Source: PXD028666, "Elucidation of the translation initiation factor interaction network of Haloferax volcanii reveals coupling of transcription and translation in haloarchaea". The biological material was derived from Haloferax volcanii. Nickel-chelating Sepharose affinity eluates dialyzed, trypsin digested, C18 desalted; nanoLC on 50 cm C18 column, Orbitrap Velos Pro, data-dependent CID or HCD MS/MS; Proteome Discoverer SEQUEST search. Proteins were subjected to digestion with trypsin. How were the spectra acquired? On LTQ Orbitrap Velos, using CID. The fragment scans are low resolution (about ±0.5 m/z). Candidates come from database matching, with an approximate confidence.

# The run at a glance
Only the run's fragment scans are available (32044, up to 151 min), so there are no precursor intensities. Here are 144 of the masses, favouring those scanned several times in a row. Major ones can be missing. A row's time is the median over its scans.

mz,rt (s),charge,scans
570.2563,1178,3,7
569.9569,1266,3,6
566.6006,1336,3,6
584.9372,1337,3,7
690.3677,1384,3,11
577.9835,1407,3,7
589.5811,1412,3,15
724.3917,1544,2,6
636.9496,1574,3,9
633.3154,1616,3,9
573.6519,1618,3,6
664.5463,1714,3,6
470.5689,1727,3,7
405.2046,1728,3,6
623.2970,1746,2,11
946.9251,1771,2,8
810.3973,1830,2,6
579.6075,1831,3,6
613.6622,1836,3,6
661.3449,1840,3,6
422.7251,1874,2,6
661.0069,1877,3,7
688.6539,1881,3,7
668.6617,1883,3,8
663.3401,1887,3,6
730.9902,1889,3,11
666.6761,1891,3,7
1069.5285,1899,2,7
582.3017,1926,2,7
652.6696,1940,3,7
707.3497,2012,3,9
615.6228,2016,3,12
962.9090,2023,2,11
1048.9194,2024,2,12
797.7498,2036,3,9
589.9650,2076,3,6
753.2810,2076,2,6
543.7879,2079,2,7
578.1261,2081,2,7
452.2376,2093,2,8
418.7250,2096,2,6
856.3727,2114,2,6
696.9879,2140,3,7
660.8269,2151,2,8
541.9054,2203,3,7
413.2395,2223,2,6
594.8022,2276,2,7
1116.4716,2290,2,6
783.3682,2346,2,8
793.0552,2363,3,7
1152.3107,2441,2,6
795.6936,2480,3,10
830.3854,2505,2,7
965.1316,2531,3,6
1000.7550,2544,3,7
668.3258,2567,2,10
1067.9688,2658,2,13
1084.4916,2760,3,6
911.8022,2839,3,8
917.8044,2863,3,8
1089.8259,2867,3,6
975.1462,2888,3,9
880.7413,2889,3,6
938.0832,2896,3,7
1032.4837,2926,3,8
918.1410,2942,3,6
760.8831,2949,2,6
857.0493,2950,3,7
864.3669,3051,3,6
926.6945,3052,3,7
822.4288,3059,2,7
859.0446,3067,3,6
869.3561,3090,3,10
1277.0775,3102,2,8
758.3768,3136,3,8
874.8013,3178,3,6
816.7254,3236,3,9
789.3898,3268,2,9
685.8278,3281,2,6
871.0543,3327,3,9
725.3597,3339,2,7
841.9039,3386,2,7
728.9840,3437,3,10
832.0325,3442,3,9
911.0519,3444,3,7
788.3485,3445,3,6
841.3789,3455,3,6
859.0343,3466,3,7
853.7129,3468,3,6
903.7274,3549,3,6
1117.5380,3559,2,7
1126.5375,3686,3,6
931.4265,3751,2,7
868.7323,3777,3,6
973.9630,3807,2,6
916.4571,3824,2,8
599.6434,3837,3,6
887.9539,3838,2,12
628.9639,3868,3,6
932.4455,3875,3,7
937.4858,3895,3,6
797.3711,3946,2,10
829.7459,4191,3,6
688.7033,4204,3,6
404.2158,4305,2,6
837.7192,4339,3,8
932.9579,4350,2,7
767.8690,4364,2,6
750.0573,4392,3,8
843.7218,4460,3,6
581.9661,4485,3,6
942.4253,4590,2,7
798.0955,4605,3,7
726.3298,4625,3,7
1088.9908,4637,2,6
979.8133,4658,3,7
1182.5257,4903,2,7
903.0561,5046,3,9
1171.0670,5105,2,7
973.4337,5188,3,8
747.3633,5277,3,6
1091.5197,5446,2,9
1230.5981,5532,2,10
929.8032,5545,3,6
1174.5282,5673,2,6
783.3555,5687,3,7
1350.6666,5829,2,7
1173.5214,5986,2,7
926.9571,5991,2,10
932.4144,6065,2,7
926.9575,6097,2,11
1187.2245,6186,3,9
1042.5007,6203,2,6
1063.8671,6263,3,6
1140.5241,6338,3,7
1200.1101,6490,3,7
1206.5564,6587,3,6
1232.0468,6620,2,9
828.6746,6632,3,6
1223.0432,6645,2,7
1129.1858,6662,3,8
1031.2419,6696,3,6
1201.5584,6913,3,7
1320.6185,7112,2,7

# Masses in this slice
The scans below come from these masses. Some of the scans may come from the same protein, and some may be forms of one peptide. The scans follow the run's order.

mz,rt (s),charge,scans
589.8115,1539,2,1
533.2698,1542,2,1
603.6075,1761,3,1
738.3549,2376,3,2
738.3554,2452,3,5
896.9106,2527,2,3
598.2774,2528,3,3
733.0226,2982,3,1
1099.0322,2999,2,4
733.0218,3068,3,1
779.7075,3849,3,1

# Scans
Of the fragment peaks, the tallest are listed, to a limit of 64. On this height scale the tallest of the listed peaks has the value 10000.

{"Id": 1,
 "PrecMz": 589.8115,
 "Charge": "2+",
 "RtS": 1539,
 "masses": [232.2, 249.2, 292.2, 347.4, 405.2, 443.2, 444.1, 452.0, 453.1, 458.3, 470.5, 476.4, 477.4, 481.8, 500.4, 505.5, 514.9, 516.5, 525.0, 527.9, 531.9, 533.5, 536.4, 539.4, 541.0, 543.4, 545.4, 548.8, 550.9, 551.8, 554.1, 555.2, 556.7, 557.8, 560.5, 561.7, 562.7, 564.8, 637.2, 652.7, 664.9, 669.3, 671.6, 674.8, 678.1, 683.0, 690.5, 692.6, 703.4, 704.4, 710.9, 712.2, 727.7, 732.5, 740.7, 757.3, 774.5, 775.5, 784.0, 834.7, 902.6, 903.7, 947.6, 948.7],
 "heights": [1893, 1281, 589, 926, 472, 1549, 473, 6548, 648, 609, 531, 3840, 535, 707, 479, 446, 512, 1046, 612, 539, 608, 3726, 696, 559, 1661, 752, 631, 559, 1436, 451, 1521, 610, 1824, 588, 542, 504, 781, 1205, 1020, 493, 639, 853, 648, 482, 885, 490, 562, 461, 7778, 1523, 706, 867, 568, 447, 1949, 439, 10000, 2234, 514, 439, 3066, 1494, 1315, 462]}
Shortlist:
1. IYKALNEDGR (prob. 0.99)
Fragment matches:
y2: 232.2
y3: 347.4
y6: 703.4
y7: 774.5
y8: 902.6
y8^2+: 452.0
y9^2+: 533.5
b8: 947.6
a2: 249.2
b4 or y4: 476.4
y6 iso1: 704.4
y7 iso1: 775.5
y8 iso1: 903.7
b8 iso1: 948.7

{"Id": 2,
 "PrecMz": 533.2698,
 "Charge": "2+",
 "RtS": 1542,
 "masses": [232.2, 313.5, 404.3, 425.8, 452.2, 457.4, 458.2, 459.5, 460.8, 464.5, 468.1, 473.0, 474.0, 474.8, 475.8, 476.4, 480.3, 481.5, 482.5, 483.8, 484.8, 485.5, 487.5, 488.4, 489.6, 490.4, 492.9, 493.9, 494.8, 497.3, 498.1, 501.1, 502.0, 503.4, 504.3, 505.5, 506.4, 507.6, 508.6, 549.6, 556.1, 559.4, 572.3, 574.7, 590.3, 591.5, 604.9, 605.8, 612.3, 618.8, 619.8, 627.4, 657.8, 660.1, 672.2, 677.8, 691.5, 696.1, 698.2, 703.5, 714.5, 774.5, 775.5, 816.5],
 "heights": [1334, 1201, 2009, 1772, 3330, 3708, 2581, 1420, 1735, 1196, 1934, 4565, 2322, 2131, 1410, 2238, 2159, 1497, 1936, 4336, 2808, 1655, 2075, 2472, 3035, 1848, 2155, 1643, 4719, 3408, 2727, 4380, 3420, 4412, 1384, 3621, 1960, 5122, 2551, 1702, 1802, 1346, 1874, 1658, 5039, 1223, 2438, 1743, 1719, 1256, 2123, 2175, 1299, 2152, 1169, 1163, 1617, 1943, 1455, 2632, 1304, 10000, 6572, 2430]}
Relative to scan 1, the neutral mass is about 113.08 Da lighter. Shared peaks include that scan's y2, y6 and y7.
Shortlist:
1. YKALNEDGR (prob. 0.65)
Fragment matches:
y2: 232.2
y5: 590.3
y6: 703.5
y7: 774.5
b7-H2O: 816.5
b4 or y4: 476.4
y5 iso1: 591.5

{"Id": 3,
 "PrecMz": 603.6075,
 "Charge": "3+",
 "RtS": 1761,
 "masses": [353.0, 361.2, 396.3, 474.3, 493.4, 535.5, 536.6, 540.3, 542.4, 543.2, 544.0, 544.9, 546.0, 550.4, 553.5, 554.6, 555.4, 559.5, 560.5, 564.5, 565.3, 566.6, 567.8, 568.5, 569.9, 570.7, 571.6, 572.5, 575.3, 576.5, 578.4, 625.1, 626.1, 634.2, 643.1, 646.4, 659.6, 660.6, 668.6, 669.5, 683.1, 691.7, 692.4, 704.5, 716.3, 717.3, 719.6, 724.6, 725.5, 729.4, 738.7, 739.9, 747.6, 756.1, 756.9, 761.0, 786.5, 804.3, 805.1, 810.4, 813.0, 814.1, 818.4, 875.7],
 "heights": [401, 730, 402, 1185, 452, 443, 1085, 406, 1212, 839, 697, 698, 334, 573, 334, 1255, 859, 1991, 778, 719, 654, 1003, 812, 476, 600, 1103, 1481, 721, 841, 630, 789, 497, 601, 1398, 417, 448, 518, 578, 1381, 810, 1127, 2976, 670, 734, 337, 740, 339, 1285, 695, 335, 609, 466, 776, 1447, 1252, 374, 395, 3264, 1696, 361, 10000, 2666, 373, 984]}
Shortlist:
1. ALNEDGRM[Oxidation]SDTELGER (prob. 0.90)
Fragment matches:
y3: 361.2
y4: 474.3
y6: 704.5
y11^2+: 634.2
y12^2+: 691.7
y14^2+: 813.0
y14^3+: 542.4
b12^2+: 668.6
y13^2+ or b7: 756.1
y14-NH3^2+ or y14-H2O^2+: 804.3

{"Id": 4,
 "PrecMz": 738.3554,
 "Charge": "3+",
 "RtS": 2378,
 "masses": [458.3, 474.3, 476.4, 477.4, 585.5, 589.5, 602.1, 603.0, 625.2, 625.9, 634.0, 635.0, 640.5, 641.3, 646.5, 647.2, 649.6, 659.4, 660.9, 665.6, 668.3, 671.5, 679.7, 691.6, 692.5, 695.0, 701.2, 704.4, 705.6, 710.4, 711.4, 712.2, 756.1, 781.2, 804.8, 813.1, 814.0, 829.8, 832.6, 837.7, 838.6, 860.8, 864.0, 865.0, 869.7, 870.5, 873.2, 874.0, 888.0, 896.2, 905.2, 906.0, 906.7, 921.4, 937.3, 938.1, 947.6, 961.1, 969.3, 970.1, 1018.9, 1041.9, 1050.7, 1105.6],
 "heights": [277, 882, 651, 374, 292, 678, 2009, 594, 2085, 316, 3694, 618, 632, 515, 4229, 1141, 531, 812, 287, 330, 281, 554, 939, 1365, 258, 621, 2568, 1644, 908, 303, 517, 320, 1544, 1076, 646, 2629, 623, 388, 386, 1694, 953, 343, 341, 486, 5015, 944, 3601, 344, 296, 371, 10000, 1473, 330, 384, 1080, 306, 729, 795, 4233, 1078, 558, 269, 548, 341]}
Relative to scan 3, the neutral mass is about 404.24 Da heavier. Shared peaks include that scan's y4, y6, y11^2+, y12^2+ and y14^2+.
Shortlist:
1. IYKALNEDGRM[Oxidation]SDTELGER (prob. 0.99)
Fragment matches:
y4: 474.3
y6: 704.4
y11^2+: 634.0
y12^2+: 691.6
y13^2+: 756.1
y14^2+: 813.1
y15^2+: 869.7
y16^2+: 905.2
y17^2+: 969.3
y17^3+: 646.5
y18^2+: 1050.7
b4: 476.4
b5: 589.5
b8: 947.6
b4-H2O: 458.3
y6 iso1: 705.6

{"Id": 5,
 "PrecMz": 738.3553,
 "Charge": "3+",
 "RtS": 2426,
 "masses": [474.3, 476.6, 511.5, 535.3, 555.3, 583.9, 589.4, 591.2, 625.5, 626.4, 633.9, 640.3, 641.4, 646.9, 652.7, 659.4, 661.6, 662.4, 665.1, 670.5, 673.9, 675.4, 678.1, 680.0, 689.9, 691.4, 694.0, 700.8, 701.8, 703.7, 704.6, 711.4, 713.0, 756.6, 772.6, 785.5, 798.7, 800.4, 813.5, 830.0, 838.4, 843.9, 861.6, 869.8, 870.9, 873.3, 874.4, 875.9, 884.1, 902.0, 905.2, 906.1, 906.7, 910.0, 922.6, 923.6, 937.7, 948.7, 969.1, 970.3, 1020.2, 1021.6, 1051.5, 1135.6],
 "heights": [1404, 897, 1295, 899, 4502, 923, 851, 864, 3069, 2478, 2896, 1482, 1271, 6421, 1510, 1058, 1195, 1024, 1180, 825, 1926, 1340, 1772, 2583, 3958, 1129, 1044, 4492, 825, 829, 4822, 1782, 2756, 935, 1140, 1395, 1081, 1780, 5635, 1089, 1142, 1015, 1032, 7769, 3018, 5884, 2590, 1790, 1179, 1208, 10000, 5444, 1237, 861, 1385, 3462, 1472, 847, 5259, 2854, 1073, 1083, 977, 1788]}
The same precursor as scan 4. The peaks in common include scan 4's b5, y4, y6, y11^2+, y12^2+, y15^2+, y16^2+ and y17^2+.
Shortlist:
1. IYKALNEDGRM[Oxidation]SDTELGER (prob. 0.99)
Fragment matches:
y4: 474.3
y6: 704.6
y11^2+: 633.9
y12^2+: 691.4
y15^2+: 869.8
y16^2+: 905.2
y17^2+: 969.1
y18^3+: 700.8
b5: 589.4
b18^2+: 1020.2

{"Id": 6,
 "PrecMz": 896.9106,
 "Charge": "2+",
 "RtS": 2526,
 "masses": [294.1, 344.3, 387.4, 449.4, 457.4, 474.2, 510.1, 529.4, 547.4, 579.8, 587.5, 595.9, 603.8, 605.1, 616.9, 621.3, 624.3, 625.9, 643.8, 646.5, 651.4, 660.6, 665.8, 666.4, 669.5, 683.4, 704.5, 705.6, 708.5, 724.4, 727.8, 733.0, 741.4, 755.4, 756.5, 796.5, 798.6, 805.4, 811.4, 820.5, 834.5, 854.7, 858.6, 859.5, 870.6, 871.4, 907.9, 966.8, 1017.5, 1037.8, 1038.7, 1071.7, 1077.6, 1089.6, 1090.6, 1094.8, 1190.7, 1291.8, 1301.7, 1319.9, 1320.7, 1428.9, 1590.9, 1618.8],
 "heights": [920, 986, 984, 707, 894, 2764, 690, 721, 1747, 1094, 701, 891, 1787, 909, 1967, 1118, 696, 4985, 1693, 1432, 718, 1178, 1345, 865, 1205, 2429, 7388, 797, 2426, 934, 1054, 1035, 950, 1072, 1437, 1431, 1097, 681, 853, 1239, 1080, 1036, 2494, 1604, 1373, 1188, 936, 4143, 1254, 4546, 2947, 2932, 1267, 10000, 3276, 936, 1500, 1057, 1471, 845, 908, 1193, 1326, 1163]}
Against scan 3, the neutral mass is about 15.99 Da lighter. The peaks in common include that scan's y4 and y6. Moved by the same mass, divided by the ion's charge: scan 3's b12^2+ to 660.6, y11^2+ to 625.9, y12^2+ to 683.4.
Shortlist:
1. ALNEDGRMSDTELGER (prob. 0.90)
Fragment matches:
y4: 474.2
y6: 704.5
y9: 1037.8
y11^2+: 625.9
y12^2+: 683.4
b7: 756.5
b10: 1089.6
b11: 1190.7
b12: 1319.9
b12^2+: 660.6
b15: 1618.8
y3-NH3: 344.3
y4-NH3: 457.4
b8-NH3: 870.6
b10-H2O: 1071.7
b12-H2O: 1301.7
b12-H2O^2+: 651.4
y14-H2O or a15: 1590.9
y6 iso1: 705.6
y9 iso1: 1038.7
b10 iso1: 1090.6

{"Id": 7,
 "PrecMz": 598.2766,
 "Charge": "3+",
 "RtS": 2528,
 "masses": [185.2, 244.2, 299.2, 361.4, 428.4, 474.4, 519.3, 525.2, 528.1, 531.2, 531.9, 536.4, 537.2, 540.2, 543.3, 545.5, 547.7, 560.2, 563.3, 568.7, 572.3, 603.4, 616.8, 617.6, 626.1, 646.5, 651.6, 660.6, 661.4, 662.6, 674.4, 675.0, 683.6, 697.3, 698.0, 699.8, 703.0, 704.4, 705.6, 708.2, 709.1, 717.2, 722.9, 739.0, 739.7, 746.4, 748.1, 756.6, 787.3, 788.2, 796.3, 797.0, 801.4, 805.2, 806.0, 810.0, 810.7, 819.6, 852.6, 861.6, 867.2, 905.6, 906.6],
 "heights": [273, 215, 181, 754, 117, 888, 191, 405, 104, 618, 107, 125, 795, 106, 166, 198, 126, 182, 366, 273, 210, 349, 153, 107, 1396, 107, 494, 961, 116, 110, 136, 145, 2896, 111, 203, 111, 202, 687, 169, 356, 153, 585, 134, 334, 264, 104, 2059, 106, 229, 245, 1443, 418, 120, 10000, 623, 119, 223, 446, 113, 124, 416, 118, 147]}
Same neutral mass as scan 6, in a different charge state and at about the same time. Recurring here: that scan's b12^2+, y4, y6, y11^2+ and y12^2+.
Shortlist:
1. ALNEDGRMSDTELGER (prob. 0.99)
Fragment matches:
y3: 361.4
y4: 474.4
y5: 603.4
y6: 704.4
y7: 819.6
y11^2+: 626.1
y12^2+: 683.6
y13^2+: 748.1
y14^2+: 805.2
b2: 185.2
b12^2+: 660.6
y14-H2O^2+ or y14-NH3^2+: 796.3
y6 iso1: 705.6

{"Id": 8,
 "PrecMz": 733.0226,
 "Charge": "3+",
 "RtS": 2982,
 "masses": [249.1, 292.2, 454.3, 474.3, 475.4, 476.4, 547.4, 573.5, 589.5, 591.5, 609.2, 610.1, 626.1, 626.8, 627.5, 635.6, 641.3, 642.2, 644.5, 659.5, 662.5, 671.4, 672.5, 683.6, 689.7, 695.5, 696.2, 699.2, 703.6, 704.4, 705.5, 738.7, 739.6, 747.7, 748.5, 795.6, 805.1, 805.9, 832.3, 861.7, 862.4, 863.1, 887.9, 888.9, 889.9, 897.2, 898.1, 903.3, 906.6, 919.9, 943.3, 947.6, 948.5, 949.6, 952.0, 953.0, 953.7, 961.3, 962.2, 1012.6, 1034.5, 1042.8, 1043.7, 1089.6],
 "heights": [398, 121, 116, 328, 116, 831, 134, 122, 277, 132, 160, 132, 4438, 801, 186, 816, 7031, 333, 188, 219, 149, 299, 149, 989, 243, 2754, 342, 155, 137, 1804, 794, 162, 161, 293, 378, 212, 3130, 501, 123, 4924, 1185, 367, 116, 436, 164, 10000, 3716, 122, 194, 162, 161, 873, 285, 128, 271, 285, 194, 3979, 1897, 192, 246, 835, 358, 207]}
Relative to scan 5, the neutral mass is about 16.00 Da lighter. Recurring here: scan 5's b5 and y6. Moved by the same mass, divided by the ion's charge: scan 5's y11^2+ to 626.1, y12^2+ to 683.6, y15^2+ to 861.7, y16^2+ to 897.2, y17^2+ to 961.3.
Shortlist:
1. IYKALNEDGRMSDTELGER (prob. 0.99)
Fragment matches:
y6: 704.4
y11^2+: 626.1
y12^2+: 683.6
y14^2+: 805.1
y15^2+: 861.7
y16^2+: 897.2
y17^2+: 961.3
y17^3+: 641.3
y18^2+: 1042.8
y18^3+: 695.5
b4: 476.4
b5: 589.5
y17-H2O^2+: 952.0
a2: 249.1
b8 or b17^2+: 947.6
y6 iso1: 705.5

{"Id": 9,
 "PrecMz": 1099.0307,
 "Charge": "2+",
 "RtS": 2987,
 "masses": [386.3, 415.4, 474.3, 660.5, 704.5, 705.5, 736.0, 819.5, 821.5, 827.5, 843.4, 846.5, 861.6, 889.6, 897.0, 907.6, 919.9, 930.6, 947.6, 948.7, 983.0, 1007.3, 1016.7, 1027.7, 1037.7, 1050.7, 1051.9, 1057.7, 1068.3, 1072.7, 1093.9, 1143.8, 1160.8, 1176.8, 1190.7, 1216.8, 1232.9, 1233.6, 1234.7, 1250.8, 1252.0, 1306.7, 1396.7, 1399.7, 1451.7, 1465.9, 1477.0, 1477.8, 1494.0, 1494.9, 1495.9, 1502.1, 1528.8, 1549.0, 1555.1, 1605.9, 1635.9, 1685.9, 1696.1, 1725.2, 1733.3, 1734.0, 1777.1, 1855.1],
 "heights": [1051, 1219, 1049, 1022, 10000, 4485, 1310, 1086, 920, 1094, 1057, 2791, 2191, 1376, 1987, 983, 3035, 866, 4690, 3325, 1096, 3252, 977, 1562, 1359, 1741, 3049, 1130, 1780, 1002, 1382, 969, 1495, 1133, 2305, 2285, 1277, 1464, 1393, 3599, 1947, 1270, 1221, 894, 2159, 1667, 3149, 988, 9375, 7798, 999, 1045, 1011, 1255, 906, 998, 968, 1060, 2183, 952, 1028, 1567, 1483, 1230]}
The same neutral mass as scan 8, at another charge and at about the same time. The peaks in common include scan 8's y6, y15^2+ and y16^2+.
Shortlist:
1. IYKALNEDGRMSDTELGER (prob. 0.90)
Fragment matches:
y4: 474.3
y6: 704.5
y7: 819.5
y9: 1037.7
y11: 1250.8
y15^2+: 861.6
y16^2+: 897.0
b8: 947.6
b10: 1160.8
b13: 1494.0
y8-NH3: 889.6
y10-NH3: 1176.8
y13-NH3: 1477.8
b8-NH3: 930.6
b10-NH3: 1143.8
a13: 1465.9
y6 iso1: 705.5
b8 iso1: 948.7
y11 iso1: 1252.0

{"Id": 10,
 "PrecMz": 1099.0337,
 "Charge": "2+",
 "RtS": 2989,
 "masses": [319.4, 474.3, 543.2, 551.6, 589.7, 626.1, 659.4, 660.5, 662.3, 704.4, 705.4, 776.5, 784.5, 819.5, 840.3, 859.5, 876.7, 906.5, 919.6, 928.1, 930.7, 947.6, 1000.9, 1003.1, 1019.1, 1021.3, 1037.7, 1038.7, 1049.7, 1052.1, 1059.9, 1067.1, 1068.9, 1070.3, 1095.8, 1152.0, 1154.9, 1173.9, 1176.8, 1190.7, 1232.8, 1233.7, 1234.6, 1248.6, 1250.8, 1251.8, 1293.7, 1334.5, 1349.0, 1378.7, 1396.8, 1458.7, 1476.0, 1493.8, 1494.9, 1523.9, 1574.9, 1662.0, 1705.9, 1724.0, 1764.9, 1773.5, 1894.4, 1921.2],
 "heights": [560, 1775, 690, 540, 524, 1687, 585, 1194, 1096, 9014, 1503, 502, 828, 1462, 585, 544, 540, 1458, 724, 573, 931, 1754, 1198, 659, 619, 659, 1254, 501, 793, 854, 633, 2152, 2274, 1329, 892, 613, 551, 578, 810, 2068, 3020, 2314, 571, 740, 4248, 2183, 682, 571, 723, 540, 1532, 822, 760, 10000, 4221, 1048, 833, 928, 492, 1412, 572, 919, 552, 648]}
Same precursor as scan 9 and at about the same time. The peaks in common include that scan's b8, b13, y4, y6, y7, y9 and y11.
Shortlist:
1. IYKALNEDGRMSDTELGER (prob. 0.99)
Fragment matches:
y4: 474.3
y6: 704.4
y7: 819.5
y8: 906.5
y9: 1037.7
y11: 1250.8
y11^2+: 626.1
y17: 1921.2
b5: 589.7
b8: 947.6
b12: 1378.7
b13: 1493.8
b15: 1724.0
y10-NH3: 1176.8
b8-NH3: 930.7
b13-H2O: 1476.0
b15-H2O: 1705.9
a8: 919.6
y6 iso1: 705.4
y9 iso1: 1038.7
y11 iso1: 1251.8

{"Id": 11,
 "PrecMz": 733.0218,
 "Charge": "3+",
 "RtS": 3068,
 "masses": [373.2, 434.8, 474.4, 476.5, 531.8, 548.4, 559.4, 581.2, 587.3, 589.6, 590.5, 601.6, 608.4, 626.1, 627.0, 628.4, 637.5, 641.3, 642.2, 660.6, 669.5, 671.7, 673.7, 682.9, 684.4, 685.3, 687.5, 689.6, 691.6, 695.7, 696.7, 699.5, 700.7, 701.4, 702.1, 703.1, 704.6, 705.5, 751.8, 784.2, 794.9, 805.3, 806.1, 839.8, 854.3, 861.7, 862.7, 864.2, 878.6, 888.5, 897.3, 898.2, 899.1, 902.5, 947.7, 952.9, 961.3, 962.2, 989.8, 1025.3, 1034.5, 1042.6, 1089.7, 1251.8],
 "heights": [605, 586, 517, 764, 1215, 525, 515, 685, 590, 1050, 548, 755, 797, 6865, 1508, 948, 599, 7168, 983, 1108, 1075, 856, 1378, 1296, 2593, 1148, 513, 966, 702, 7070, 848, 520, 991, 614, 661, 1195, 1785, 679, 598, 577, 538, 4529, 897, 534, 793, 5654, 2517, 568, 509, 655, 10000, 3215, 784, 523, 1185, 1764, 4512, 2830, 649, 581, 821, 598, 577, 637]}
Same precursor as scan 8. Shared peaks include that scan's y11^2+, y14^2+, y15^2+, y16^2+, y17^2+, y17^3+, y18^2+ and y18^3+.
Shortlist:
1. IYKALNEDGRMSDTELGER (prob. 0.99)
Fragment matches:
y6: 704.6
y11^2+: 626.1
y14^2+: 805.3
y15^2+: 861.7
y16^2+: 897.3
y17^2+: 961.3
y17^3+: 641.3
y18^2+: 1042.6
y18^3+: 695.7
b4: 476.5
b5: 589.6
b10^2+: 581.2
y6-NH3: 687.5
b8 or b17^2+: 947.7
y6 iso1: 705.5

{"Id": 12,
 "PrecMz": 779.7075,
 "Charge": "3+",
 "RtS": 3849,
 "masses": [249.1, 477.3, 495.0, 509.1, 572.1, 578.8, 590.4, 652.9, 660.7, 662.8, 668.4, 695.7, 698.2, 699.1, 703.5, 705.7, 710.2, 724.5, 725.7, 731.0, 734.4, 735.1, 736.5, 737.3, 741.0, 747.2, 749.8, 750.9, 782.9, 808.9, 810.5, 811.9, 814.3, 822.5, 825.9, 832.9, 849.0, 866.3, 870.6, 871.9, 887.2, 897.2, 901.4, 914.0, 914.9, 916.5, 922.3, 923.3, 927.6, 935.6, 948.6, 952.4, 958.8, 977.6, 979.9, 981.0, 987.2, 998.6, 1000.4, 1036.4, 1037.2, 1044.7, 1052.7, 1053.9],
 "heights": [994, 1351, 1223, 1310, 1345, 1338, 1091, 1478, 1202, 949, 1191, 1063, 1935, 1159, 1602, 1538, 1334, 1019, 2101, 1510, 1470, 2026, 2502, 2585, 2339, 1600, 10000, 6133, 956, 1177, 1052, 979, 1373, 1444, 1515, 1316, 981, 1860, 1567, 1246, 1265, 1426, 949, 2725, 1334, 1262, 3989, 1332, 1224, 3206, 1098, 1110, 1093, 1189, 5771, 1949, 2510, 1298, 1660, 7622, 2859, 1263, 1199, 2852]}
Shortlist:
1. EHLDETDYRIYKALNEDGR (prob. 0.99)
Fragment matches:
y6: 703.5
y12^2+: 749.8
y15^2+: 922.3
y16^2+: 979.9
y17^2+: 1036.4
b2-H2O: 249.1
b4-H2O: 477.3

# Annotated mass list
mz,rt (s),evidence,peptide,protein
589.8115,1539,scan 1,IYKALNEDGR,Lrp/AsnC family transcriptional regulator (A0A8T5C575)
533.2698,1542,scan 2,YKALNEDGR (uncertain),"Lrp/AsnC family transcriptional regulator (A0A8T5C575), if the peptide is right"
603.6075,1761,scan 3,ALNEDGRM[Oxidation]SDTELGER,Lrp/AsnC family transcriptional regulator (A0A8T5C575)
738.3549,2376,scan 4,IYKALNEDGRM[Oxidation]SDTELGER,Lrp/AsnC family transcriptional regulator (A0A8T5C575)
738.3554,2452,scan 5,IYKALNEDGRM[Oxidation]SDTELGER,Lrp/AsnC family transcriptional regulator (A0A8T5C575)
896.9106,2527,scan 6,ALNEDGRMSDTELGER,Lrp/AsnC family transcriptional regulator (A0A8T5C575)
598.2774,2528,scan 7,ALNEDGRMSDTELGER,Lrp/AsnC family transcriptional regulator (A0A8T5C575)
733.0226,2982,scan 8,IYKALNEDGRMSDTELGER,Lrp/AsnC family transcriptional regulator (A0A8T5C575)
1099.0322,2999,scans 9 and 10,IYKALNEDGRMSDTELGER,Lrp/AsnC family transcriptional regulator (A0A8T5C575)
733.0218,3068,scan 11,IYKALNEDGRMSDTELGER,Lrp/AsnC family transcriptional regulator (A0A8T5C575)
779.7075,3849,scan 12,EHLDETDYRIYKALNEDGR,Lrp/AsnC family transcriptional regulator (A0A8T5C575)

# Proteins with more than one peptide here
- Scans 1, 3, 4, 5, 6, 7, 8, 9, 10, 11 and 12: 4 peptides of Lrp/AsnC family transcriptional regulator (JK351_17830, A0A8T5C575). These scans cover residues 23-50 of its 174 residues. Scan 2 may belong here too.